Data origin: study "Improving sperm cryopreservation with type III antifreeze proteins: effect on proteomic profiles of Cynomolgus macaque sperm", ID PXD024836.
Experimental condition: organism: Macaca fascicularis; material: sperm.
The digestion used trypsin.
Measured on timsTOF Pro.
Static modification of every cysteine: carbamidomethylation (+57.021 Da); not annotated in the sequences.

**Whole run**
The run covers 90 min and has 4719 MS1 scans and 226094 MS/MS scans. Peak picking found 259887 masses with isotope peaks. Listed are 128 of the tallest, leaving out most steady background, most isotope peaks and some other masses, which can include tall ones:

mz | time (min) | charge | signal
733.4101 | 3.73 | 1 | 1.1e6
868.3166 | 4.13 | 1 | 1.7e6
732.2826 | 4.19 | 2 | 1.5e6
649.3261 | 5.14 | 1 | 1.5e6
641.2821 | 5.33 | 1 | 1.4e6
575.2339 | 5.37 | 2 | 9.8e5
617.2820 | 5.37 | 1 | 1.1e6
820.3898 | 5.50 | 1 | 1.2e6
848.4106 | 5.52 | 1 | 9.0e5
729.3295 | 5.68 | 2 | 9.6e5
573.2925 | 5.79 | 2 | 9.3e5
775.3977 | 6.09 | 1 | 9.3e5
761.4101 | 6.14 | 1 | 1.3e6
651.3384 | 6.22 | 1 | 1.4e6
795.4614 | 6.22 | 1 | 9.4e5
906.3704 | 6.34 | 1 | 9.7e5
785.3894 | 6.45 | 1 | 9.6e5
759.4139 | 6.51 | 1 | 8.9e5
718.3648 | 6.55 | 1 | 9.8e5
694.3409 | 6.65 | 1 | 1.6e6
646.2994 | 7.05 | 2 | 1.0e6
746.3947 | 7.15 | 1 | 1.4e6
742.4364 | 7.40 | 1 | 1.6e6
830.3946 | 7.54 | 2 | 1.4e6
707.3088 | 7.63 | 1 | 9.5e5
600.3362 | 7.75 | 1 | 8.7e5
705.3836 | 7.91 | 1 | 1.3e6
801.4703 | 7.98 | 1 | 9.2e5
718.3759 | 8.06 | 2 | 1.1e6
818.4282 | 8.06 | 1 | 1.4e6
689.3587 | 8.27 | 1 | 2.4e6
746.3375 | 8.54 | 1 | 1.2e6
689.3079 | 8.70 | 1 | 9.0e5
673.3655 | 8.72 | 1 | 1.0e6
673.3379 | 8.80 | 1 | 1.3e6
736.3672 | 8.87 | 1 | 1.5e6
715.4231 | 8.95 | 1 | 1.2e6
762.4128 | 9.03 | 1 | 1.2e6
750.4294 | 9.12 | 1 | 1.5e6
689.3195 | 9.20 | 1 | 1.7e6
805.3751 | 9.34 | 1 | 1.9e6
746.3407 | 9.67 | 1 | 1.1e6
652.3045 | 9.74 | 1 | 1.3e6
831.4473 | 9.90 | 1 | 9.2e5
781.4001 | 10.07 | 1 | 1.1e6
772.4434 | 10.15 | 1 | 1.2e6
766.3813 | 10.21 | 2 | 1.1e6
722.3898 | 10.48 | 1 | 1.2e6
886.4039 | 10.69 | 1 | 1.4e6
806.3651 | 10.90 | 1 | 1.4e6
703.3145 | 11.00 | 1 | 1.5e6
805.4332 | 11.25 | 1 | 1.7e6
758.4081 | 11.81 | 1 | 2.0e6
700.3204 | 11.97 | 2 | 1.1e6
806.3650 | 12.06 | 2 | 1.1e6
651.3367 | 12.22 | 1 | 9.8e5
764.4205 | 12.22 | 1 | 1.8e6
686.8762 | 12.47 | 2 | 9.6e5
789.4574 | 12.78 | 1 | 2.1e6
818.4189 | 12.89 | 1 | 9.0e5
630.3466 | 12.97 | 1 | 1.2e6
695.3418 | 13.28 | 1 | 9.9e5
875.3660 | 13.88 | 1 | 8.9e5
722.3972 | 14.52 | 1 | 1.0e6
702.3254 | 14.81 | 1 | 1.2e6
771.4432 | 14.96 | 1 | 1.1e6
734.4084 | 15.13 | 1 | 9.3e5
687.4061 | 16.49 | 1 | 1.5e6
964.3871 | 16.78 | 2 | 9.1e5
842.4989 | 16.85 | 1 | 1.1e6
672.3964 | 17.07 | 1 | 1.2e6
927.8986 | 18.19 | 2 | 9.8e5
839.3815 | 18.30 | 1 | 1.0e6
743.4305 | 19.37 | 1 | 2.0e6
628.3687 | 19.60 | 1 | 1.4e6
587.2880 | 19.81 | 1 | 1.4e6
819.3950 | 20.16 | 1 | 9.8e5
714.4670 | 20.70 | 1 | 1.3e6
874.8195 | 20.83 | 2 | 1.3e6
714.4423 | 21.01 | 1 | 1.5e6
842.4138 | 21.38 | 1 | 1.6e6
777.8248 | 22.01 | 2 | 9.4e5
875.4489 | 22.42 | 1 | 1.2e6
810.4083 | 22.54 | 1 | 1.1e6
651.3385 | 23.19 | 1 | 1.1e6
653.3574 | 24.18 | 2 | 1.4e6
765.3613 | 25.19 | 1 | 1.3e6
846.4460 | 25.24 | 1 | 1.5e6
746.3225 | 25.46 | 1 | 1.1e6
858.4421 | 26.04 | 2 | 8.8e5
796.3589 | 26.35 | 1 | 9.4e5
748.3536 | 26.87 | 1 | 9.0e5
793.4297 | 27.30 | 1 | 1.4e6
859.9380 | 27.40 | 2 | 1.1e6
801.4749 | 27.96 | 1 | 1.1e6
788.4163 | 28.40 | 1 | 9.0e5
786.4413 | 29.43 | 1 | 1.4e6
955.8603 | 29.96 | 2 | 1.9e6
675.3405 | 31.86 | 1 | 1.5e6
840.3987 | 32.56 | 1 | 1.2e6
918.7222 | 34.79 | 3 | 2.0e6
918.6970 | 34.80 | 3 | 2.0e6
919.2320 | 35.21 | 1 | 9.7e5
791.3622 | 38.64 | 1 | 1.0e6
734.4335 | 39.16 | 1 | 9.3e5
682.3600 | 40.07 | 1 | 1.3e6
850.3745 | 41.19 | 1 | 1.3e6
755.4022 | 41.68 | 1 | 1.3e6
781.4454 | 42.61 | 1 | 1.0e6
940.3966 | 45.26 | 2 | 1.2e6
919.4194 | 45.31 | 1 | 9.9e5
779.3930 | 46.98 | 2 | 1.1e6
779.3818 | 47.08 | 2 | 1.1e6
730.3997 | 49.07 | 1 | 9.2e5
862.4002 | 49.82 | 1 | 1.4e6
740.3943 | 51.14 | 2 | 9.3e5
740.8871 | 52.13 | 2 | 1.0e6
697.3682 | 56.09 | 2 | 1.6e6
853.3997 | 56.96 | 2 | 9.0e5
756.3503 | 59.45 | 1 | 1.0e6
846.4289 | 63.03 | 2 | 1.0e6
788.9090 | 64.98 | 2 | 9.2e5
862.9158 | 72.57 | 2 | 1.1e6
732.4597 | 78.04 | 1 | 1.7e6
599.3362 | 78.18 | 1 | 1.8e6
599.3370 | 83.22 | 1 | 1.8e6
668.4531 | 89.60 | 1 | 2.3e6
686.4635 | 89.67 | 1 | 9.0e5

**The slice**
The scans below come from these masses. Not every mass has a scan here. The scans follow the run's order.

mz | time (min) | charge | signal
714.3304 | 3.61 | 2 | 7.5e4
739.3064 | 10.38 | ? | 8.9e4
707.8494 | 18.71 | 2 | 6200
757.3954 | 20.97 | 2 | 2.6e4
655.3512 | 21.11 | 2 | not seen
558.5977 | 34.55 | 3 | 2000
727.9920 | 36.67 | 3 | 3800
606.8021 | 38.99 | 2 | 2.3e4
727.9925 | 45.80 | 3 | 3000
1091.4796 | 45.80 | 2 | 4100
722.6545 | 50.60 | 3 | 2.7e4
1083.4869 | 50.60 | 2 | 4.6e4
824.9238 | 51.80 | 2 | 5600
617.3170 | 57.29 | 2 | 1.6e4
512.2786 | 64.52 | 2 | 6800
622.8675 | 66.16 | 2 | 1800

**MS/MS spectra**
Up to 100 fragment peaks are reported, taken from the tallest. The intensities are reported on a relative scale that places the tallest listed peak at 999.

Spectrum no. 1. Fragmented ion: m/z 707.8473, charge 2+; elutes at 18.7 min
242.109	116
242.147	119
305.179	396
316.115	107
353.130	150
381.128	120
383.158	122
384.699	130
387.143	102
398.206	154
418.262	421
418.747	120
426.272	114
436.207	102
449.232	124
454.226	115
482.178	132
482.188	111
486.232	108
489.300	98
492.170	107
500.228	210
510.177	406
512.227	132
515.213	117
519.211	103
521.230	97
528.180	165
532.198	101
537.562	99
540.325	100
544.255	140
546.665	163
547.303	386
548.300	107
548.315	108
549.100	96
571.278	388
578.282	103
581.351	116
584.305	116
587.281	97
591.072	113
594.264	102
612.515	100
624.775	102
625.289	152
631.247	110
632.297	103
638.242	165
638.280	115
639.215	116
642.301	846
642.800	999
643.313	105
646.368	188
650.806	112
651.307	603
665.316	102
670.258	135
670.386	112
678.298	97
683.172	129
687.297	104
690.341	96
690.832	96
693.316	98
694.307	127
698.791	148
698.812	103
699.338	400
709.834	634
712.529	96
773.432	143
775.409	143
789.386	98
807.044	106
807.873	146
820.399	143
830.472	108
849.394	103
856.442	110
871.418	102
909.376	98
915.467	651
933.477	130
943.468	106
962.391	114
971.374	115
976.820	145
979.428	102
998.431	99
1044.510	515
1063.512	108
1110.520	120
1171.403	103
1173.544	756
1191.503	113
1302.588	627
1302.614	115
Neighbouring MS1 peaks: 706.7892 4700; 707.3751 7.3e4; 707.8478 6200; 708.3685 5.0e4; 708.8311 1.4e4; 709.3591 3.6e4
Possible peptides:
#1 IQEEGT(-h2o)EVELTGK (moderate)
#2 IQEE(-h2o)GTEVELTGK (very weak)
Peak assignments for the first candidate:
b2: 242.147
y3: 305.179
y4: 418.262
y9-H2O(2+): 449.232
b4: 500.228
y5: 547.303
y11(2+): 587.281
y12-H2O(2+): 642.301
y12-NH3(2+): 642.800
y6: 646.368
y12(2+): 651.307
parent-NH3(2+): 699.338
y7: 775.409
y9: 915.467
b9-H2O: 979.428
y10: 1044.510
b10: 1110.520
y11: 1173.544

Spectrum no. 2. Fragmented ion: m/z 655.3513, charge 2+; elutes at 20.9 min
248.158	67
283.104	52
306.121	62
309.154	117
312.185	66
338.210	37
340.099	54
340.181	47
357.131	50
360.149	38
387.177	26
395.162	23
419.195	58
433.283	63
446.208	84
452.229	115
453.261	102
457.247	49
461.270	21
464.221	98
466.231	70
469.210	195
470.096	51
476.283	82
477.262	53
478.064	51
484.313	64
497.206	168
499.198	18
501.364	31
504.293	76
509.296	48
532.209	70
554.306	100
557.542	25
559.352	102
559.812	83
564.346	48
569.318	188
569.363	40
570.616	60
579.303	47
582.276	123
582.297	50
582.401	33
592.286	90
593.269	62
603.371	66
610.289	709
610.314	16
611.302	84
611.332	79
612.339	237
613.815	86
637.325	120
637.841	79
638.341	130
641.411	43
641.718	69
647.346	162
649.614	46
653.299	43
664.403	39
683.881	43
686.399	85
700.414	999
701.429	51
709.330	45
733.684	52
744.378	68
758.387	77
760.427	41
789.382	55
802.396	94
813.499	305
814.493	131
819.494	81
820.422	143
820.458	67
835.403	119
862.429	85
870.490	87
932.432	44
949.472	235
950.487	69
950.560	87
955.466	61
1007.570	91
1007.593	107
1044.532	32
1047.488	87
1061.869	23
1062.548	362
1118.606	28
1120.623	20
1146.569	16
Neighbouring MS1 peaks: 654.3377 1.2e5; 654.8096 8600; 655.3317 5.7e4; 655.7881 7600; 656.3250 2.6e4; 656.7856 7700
Possible peptides:
#1 SSQGHLPIELTK (very strong)
Peak assignments:
y2: 248.158
int PIE: 340.181
b4: 360.149
b9-H2O(2+): 466.231
a5: 469.210
b5: 497.206
y9(2+): 504.293
y10-NH3(2+): 559.812
b11(2+): 582.297
b6-H2O: 592.286
b6-NH3: 593.269
y5: 603.371
b6: 610.289
y6: 700.414
y7: 813.499
b8: 820.422
b9-NH3: 932.432
b9: 949.472
y8: 950.560
y9: 1007.570
b10-H2O: 1044.532
b10: 1062.548
y10-NH3: 1118.606
b11-NH3: 1146.569

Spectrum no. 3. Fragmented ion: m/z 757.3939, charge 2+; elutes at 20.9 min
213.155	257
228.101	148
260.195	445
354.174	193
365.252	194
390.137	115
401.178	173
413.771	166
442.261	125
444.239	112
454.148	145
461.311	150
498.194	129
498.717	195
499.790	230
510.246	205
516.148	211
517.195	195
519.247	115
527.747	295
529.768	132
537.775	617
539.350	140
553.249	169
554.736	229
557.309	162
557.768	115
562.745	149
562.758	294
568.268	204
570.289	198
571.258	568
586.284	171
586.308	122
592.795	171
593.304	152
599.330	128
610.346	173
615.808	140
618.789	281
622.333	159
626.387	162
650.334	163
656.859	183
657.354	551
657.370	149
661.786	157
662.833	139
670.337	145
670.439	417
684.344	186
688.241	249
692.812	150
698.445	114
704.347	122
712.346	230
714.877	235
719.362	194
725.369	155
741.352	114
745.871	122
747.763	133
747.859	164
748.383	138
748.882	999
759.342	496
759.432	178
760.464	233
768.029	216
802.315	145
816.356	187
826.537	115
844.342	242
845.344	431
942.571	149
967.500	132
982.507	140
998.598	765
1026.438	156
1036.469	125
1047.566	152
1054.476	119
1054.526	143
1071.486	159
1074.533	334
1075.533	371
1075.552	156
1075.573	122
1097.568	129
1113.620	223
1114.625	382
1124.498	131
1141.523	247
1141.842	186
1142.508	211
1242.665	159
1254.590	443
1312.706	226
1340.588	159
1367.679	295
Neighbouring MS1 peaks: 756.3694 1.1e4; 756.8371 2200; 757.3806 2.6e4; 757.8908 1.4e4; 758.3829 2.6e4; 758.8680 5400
Possible peptides:
#1 SNAQDGDRPLSILK (very strong)
Peak assignments:
y2: 260.195
b4: 401.178
y7(2+): 413.771
b5-H2O: 498.194
y9(2+): 499.790
b10(2+): 527.747
y10(2+): 557.309
b11-NH3(2+): 562.758
b11(2+): 571.258
b12-H2O(2+): 618.789
y12(2+): 656.859
y6: 670.439
b13(2+): 684.344
b7: 688.241
parent-H2O(2+): 748.383
parent-NH3(2+): 748.882
y7: 826.537
b8: 844.342
y9: 998.598
b10-H2O: 1036.469
b10: 1054.476
y10: 1113.620
b11-NH3: 1124.498
b11: 1141.523
b12: 1254.590
y12: 1312.706
b13: 1367.679

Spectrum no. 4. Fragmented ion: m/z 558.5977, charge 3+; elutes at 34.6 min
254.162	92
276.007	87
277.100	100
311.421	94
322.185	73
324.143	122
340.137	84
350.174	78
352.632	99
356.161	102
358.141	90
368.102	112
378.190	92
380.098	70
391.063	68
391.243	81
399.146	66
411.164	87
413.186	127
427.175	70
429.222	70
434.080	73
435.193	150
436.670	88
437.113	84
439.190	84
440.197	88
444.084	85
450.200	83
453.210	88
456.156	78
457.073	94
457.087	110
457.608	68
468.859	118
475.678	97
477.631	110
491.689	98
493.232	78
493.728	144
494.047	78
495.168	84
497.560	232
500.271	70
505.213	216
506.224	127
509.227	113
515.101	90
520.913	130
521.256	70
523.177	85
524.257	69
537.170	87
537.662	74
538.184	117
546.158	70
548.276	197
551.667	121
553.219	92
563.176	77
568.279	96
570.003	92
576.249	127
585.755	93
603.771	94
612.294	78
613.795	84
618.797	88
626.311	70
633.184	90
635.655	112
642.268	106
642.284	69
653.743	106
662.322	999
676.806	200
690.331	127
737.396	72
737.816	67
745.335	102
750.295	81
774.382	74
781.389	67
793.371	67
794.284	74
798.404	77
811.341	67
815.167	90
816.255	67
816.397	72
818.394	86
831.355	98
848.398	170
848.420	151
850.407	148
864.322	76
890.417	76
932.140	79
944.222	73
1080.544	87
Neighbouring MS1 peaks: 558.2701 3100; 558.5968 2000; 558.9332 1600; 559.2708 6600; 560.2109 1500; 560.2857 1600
Possible peptides:
#1 IAHFGYHWNLMER (very strong)
Peak assignments:
b3: 322.185
y3: 435.193
y7(2+): 493.232
y4: 548.276
y5: 662.322
y10(2+): 676.806
y11(2+): 745.335
y6: 848.398

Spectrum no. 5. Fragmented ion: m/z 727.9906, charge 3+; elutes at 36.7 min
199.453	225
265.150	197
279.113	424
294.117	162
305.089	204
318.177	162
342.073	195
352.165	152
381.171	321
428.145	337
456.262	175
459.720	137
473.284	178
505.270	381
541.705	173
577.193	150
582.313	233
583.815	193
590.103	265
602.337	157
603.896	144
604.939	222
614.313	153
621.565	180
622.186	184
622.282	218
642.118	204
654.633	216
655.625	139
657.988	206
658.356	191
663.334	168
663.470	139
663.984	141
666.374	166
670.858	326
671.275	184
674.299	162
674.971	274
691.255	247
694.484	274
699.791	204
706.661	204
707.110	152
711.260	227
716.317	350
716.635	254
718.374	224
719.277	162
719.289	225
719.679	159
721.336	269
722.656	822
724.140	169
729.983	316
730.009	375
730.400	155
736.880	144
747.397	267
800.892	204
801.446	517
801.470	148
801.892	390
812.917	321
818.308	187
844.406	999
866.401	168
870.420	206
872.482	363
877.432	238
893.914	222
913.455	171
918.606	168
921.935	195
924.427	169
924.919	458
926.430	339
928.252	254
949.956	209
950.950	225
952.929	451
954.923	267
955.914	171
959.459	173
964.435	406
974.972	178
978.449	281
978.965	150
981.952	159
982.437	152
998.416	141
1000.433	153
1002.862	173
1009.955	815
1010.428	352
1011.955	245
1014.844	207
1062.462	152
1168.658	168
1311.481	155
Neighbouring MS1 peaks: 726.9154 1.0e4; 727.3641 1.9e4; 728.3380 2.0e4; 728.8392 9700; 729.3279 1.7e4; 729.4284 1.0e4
Possible peptides:
#1 YGGGCSEMLM(ox)AHAVTQLANR (very strong)
Peak assignments:
y4-NH3: 456.262
y4: 473.284
y9(2+): 505.270
y11-CH4SO(2+): 582.313
y11(2+): 614.313
y18(3+): 654.633
y12(2+): 670.858
b13(2+): 691.255
parent-CH4SO(3+): 706.661
y14(2+): 800.892
y7: 801.446
y15(2+): 844.406
y8: 872.482
y16(2+): 924.427
y17(2+): 952.929
y19(2+): 1009.955

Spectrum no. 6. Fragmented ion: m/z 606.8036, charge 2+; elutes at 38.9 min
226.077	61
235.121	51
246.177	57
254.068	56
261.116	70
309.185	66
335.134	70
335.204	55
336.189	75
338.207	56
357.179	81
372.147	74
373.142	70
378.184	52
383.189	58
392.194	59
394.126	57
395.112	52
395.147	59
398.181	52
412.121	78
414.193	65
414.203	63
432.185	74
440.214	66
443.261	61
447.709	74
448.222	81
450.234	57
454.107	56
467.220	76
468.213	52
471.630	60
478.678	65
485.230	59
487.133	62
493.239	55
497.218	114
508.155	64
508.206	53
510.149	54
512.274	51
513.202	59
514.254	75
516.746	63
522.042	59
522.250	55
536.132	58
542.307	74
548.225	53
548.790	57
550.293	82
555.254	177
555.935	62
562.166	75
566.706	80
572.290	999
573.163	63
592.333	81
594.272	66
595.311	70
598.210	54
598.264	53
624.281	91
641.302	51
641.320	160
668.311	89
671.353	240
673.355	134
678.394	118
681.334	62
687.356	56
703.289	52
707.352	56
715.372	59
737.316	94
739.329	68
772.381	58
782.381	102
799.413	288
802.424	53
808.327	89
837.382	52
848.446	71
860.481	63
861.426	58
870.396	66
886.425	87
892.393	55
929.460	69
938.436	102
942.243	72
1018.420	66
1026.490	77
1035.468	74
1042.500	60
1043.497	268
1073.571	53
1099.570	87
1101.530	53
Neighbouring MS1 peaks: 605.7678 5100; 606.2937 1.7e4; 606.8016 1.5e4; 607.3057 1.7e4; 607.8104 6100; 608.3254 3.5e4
Possible peptides:
#1 GLNEQVPHYR (weak)
Peak assignments:
y5(2+): 336.189
int NEQ: 372.147
int PHY: 398.181
b4: 414.203
int LNEQ: 485.230
y4-NH3: 555.254
y4: 572.290
b6: 641.320
y5: 671.353
y6-NH3: 782.381
y6: 799.413
y8: 1042.500

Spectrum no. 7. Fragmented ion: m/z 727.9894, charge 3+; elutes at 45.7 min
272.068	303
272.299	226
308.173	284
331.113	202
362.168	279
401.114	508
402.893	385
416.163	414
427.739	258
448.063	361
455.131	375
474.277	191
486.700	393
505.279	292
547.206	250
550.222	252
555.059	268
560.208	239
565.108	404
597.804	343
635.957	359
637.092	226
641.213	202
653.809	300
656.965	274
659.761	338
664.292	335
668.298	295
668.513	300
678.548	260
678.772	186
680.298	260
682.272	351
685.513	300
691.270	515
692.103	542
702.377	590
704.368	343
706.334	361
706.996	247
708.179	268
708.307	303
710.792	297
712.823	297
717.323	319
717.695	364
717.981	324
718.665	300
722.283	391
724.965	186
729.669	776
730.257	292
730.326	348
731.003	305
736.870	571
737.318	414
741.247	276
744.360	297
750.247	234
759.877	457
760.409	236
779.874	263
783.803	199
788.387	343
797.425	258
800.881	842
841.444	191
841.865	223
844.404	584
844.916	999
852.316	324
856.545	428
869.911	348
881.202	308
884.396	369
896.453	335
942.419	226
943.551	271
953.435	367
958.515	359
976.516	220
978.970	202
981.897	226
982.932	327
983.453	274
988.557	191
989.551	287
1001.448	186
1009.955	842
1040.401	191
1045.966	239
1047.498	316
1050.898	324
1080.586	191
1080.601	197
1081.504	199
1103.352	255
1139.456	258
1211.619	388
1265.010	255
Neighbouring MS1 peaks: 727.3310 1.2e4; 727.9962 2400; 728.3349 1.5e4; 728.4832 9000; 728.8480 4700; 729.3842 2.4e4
Same precursor as scan 5, but 9 min later. A modification may sit on another residue here, which would move the fragments between the two sites. Shared peaks include that scan's b13(2+), y9(2+), y14(2+), y15(2+) and y19(2+).
Possible peptides:
#1 YGGGCSEM(ox)LMAHAVTQLANR (moderate)
Peak assignments:
y8-H2O(2+): 427.739
y9(2+): 505.279
y11-NH3(2+): 597.804
b13-H2O(2+): 682.272
b13(2+): 691.270
y6: 702.377
y14(2+): 800.881
y15(2+): 844.404
y19-NH3(2+): 1001.448
y19(2+): 1009.955
y10: 1080.586
y11: 1211.619

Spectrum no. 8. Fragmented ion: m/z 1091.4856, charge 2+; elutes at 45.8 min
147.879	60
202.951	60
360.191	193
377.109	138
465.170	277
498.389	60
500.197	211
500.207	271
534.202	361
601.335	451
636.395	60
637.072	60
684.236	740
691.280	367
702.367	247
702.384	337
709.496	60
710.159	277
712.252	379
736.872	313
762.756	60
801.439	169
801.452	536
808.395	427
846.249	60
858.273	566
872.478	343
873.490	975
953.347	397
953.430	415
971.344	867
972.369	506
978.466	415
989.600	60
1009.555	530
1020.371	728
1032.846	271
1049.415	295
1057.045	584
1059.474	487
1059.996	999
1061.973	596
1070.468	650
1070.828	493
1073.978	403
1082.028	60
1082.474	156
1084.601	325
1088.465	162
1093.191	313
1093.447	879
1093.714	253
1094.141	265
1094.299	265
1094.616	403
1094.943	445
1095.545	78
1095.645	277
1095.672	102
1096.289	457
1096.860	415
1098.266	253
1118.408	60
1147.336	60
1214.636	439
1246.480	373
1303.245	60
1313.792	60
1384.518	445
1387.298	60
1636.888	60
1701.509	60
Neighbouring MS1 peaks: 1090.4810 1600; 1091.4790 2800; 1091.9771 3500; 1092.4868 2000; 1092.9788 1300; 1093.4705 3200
Possible peptides:
#1 YGGGCSEM(ox)LMAHAVTQLANR (moderate)
#2 YGGGCSEMLM(ox)AHAVTQLANR (very weak)
Peak assignments for the first candidate:
y3: 360.191
y5: 601.335
b13(2+): 691.280
y6: 702.384
y7: 801.452
b8: 858.273
y8: 872.478
b9-H2O: 953.347
b9: 971.344
y9: 1009.555
parent-H2O(2+): 1082.474

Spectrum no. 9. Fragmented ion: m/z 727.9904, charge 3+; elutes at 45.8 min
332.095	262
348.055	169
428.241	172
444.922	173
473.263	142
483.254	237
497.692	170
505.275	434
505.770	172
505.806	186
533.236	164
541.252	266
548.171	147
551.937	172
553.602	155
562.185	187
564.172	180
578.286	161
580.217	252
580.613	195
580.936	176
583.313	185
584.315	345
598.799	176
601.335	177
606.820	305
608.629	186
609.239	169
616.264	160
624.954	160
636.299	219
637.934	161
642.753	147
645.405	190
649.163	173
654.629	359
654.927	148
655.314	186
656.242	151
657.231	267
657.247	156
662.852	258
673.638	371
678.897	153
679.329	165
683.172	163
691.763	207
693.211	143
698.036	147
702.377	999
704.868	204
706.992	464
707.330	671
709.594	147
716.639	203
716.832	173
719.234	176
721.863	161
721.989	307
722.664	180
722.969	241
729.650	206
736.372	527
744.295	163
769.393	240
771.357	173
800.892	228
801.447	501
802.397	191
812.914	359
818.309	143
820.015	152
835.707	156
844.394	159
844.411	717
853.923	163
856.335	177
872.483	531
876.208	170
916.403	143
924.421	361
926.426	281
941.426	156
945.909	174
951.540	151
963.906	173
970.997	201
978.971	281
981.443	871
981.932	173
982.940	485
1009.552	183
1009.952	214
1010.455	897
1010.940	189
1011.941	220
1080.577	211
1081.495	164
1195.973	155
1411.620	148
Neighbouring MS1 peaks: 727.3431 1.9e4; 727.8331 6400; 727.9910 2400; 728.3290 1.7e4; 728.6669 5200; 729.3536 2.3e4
The same precursor as scan 5, but 9 min later. A modification may sit on another residue here, which would move the fragments between the two sites. Recurring here: that scan's y7, y8, y9(2+), y14(2+), y15(2+), y16(2+), y18(3+) and y19(2+).
Possible peptides:
#1 YGGGCSEM(ox)LMAHAVTQLANR (moderate)
#2 YGGGCSEMLM(ox)AHAVTQLANR (very weak)
Peak assignments for the first candidate:
y9(2+): 505.275
y5-NH3: 584.315
y5: 601.335
y18(3+): 654.629
y12(2+): 662.852
y19(3+): 673.638
y6: 702.377
parent-H2O(3+): 721.989
y13(2+): 736.372
y14(2+): 800.892
y7: 801.447
y15(2+): 844.411
y8: 872.483
y16(2+): 924.421
y18(2+): 981.443
y9: 1009.552
y19(2+): 1009.952
y10: 1080.577

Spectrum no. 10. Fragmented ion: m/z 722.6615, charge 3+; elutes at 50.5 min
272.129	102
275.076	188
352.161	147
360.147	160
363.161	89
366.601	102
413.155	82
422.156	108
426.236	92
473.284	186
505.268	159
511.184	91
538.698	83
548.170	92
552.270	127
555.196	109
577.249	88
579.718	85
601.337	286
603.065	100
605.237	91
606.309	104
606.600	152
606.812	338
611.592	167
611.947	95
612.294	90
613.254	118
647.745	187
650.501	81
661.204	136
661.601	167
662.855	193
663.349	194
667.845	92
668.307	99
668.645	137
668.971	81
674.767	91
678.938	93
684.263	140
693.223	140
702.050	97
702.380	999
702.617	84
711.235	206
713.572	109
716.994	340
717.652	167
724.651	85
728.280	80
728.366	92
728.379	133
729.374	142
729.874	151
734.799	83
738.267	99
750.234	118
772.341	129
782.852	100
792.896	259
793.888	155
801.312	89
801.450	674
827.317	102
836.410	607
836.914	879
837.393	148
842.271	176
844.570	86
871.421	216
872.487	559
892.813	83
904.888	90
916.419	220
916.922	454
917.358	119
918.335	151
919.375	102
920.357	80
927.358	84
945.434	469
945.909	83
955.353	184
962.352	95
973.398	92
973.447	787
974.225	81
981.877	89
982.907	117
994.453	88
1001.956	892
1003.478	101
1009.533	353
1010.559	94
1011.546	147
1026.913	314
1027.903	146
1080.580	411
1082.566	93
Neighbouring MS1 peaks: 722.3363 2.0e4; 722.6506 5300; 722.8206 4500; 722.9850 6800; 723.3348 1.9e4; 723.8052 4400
Compared with scan 5, the neutral mass is about 15.99 Da lighter. Recurring here: that scan's y4, y7 and y8. Moved by the same mass, divided by the ion's charge: that scan's y11(2+) to 606.309, y12(2+) to 662.855, y14(2+) to 792.896, y15(2+) to 836.410, y16(2+) to 916.419.
Possible peptides:
#1 YGGGCSEMLMAHAVTQLANR (very strong)
Peak assignments:
y2-NH3: 272.129
int GGC: 275.076
y4: 473.284
y5: 601.337
y11(2+): 606.309
b12(2+): 647.745
y12(2+): 662.855
y19(3+): 668.307
y19(3+) 13C: 668.645
b7-H2O: 693.223
y6: 702.380
b7: 711.235
parent-NH3(3+): 716.994
y13(2+): 728.379
y14(2+): 792.896
y7: 801.450
y15(2+): 836.410
y15(2+) 13C: 836.914
b8: 842.271
y8: 872.487
y16(2+): 916.419
y16(2+) 13C: 916.922
a9: 927.358
b9: 955.353
y18(2+): 973.447
y19(2+): 1001.956
y9: 1009.533
y10: 1080.580

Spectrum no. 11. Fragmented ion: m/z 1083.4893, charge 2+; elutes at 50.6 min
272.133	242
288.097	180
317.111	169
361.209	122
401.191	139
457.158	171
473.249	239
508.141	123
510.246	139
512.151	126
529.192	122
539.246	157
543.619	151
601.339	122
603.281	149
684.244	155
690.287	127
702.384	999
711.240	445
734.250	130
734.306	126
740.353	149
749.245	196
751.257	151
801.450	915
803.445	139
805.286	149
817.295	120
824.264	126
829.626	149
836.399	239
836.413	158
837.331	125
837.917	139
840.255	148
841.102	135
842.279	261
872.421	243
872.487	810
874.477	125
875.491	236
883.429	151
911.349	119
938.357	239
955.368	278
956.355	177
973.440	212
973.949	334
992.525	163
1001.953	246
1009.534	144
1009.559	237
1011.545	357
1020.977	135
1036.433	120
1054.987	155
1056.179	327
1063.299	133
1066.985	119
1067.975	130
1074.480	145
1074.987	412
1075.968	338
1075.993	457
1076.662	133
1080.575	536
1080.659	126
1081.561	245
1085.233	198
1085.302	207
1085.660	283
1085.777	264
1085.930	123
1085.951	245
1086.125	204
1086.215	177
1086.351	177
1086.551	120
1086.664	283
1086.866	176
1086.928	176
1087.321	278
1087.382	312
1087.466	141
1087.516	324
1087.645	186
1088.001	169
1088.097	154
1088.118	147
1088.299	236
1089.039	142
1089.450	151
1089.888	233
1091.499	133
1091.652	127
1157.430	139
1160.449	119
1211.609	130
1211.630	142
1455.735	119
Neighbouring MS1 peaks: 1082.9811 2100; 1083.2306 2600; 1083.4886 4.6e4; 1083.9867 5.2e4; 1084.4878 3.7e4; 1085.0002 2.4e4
The same neutral mass as scan 10, at another charge and at about the same time. Shared peaks include that scan's y5, y6, y7, y8, y10, y15(2+), y18(2+) and y19(2+).
Possible peptides:
#1 YGGGCSEMLMAHAVTQLANR (very strong)
Peak assignments:
y2-NH3: 272.133
y5: 601.339
y6: 702.384
b7: 711.240
y7: 801.450
b8-H2O: 824.264
y15(2+): 836.413
b8: 842.279
y8: 872.487
b9: 955.368
y18(2+): 973.440
y18(2+) 13C: 973.949
y9-NH3: 992.525
y19(2+): 1001.953
y9: 1009.559
parent-H2O(2+): 1074.480
parent-NH3(2+): 1074.987
y10: 1080.575
b11: 1157.430
y11: 1211.630
y13: 1455.735

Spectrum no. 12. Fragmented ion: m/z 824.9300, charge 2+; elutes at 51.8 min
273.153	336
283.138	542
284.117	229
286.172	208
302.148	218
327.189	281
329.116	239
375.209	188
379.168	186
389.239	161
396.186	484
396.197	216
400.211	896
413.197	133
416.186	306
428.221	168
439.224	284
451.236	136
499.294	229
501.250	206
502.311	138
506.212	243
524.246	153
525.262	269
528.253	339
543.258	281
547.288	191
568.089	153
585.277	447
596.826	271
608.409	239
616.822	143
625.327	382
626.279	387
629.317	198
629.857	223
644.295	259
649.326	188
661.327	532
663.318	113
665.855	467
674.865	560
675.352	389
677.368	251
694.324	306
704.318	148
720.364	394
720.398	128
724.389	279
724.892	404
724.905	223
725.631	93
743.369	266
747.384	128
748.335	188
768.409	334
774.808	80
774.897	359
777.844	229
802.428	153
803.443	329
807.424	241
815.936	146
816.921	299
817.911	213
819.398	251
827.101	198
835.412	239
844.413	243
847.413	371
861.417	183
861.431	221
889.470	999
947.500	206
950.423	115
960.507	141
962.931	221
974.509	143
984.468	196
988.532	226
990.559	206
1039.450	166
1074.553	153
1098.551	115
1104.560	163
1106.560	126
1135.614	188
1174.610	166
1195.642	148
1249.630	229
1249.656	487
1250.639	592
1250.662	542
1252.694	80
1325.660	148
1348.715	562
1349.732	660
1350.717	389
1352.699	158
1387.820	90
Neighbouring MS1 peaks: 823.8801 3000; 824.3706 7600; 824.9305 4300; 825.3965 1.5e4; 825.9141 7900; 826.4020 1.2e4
Possible peptides:
#1 NSVVGGFVSHYLLEK (very strong)
Peak assignments:
a3: 273.153
b3-H2O: 283.138
b3-NH3: 284.117
int SVV: 286.172
y3: 389.239
b4: 400.211
b5-H2O: 439.224
y4: 502.311
y10(2+): 596.826
y11-NH3(2+): 616.822
y11(2+): 625.327
b7-NH3: 644.295
b7: 661.327
y12-H2O(2+): 665.855
y12(2+): 674.865
y13(2+): 724.389
y13(2+) 13C: 724.892
b8-NH3: 743.369
y6: 802.428
parent-H2O(2+): 815.936
b9: 847.413
y7: 889.470
b10: 984.468
y8: 988.532
y9: 1135.614
y10-H2O: 1174.610
y11: 1249.656
y11 13C: 1250.662
y12: 1348.715

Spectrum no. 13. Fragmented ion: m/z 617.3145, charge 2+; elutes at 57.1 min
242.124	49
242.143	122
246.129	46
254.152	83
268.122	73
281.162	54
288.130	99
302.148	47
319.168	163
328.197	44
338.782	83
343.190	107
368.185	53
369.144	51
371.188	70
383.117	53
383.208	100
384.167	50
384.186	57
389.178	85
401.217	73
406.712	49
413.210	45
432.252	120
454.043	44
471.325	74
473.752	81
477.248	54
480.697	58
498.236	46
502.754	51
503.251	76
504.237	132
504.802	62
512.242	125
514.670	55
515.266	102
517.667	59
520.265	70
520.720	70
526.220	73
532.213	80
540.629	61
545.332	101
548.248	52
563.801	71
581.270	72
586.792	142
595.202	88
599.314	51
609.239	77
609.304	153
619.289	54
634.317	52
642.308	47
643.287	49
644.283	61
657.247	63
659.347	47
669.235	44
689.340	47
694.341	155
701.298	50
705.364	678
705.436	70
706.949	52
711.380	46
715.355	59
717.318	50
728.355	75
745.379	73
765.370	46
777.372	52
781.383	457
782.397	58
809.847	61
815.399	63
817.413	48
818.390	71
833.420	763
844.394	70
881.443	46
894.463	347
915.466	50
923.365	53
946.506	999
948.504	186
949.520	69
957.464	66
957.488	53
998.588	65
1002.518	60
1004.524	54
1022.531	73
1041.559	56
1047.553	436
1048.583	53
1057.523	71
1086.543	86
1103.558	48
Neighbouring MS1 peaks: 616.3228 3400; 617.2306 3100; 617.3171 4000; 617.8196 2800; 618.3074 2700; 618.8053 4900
Possible peptides:
#1 WTLQCLISGR (very strong)
Peak assignments:
b2: 288.130
y3-NH3: 302.148
y3: 319.168
b3-H2O: 383.208
b3: 401.217
y4: 432.252
y8(2+): 473.752
b4-NH3: 512.242
y9-H2O(2+): 515.266
y5: 545.332
y6: 705.364
y7-H2O: 815.399
y7: 833.420
b7: 915.466
y8: 946.506
y9: 1047.553

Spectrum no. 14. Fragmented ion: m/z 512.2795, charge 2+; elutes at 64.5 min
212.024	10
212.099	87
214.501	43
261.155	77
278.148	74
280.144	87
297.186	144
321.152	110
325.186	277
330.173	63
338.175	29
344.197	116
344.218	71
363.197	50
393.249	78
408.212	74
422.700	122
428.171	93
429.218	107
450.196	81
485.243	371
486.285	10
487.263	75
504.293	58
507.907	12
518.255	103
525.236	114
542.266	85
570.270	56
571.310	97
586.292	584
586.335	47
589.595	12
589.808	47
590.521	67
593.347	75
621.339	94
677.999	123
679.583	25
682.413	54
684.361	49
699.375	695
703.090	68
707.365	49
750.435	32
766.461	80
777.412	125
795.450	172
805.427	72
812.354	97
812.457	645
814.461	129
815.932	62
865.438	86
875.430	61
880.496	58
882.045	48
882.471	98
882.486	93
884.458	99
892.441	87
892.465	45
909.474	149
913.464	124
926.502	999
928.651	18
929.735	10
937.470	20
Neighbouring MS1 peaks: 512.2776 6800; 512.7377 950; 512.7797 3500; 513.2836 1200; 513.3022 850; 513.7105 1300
Possible peptides:
#1 PNLLTFYR (very strong)
Peak assignments:
b2: 212.099
a3: 297.186
y2-NH3: 321.152
b3: 325.186
y2: 338.175
y3: 485.243
y4: 586.292
y5: 699.375
y6: 812.457
y7-NH3: 909.474
y7: 926.502

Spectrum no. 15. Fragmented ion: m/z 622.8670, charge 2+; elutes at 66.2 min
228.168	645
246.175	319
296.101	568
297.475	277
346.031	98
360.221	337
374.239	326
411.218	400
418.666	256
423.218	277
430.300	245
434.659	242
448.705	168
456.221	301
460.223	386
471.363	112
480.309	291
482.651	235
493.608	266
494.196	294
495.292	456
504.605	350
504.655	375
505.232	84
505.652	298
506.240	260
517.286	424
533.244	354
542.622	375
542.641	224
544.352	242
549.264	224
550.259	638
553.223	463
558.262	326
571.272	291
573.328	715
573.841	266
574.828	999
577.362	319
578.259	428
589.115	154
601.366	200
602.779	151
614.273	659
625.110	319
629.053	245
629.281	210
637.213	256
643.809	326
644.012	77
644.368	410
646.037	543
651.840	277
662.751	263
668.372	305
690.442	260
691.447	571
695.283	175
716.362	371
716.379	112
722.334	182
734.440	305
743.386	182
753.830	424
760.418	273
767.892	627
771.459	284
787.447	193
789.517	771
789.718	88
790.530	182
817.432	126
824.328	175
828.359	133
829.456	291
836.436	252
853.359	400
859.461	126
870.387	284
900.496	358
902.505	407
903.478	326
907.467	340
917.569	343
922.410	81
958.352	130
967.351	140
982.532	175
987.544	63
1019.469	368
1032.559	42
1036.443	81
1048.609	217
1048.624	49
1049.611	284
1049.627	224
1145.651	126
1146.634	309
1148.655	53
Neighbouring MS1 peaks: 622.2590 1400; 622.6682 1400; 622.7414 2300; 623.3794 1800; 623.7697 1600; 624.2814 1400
Possible peptides:
#1 VPMQVLFLAVK (strong)
Peak assignments:
y2-H2O: 228.168
y2: 246.175
y4: 430.300
b4: 456.221
y10(2+): 573.328
y5: 577.362
b6: 668.372
y6: 690.442
y7: 789.517
y8: 917.569
b9-NH3: 982.532
y9: 1048.624
y10: 1145.651

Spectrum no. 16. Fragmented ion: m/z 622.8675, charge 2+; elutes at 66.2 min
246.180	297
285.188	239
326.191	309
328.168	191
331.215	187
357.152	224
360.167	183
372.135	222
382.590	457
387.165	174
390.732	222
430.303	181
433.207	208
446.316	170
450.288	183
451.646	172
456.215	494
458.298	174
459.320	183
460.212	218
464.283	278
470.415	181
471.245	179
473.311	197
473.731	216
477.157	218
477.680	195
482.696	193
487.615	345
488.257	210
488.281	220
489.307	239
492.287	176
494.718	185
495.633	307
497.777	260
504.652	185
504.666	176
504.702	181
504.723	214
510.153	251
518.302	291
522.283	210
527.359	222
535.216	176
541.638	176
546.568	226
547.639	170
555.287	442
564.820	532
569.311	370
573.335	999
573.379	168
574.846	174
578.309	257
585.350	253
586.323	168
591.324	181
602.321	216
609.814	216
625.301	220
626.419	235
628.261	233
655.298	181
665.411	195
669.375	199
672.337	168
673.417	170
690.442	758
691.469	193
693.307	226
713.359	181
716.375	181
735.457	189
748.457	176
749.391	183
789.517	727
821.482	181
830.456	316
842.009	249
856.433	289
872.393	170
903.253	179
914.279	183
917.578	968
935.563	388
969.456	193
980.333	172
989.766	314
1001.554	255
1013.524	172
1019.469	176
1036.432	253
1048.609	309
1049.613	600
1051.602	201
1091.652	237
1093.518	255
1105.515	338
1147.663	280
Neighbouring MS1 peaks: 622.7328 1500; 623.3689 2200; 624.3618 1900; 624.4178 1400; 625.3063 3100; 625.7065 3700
The same precursor as scan 15 and at about the same time. Recurring here: scan 15's b4, y2, y4, y6, y7, y8, y9 and y10(2+).
Possible peptides:
#1 VPMQVLFLAVK (very strong)
Peak assignments:
y2: 246.180
b3: 328.168
y4: 430.303
b4: 456.215
int VLFL: 473.311
int QVLF: 488.281
b5: 555.287
y10-NH3(2+): 564.820
int PMQVL: 569.311
y10(2+): 573.335
y6-NH3: 673.417
y6: 690.442
int PMQVLF: 716.375
y7: 789.517
y8: 917.578
y9: 1048.609

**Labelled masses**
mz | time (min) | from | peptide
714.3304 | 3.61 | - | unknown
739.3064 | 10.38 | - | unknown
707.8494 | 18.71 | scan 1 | IQEEGT(-h2o)EVELTGK (site uncertain)
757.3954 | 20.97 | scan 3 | SNAQDGDRPLSILK
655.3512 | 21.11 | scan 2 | SSQGHLPIELTK
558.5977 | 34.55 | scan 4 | IAHFGYHWNLMER
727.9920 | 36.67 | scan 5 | YGGGCSEMLM(ox)AHAVTQLANR
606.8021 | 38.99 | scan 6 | GLNEQVPHYR (uncertain)
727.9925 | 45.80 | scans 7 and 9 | YGGGCSEM(ox)LMAHAVTQLANR (site uncertain)
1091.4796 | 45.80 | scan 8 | YGGGCSEM(ox)LMAHAVTQLANR (site uncertain)
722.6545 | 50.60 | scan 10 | YGGGCSEMLMAHAVTQLANR
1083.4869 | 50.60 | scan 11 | YGGGCSEMLMAHAVTQLANR
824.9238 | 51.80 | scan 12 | NSVVGGFVSHYLLEK
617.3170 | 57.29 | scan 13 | WTLQCLISGR
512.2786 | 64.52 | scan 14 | PNLLTFYR
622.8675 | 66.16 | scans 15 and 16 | VPMQVLFLAVK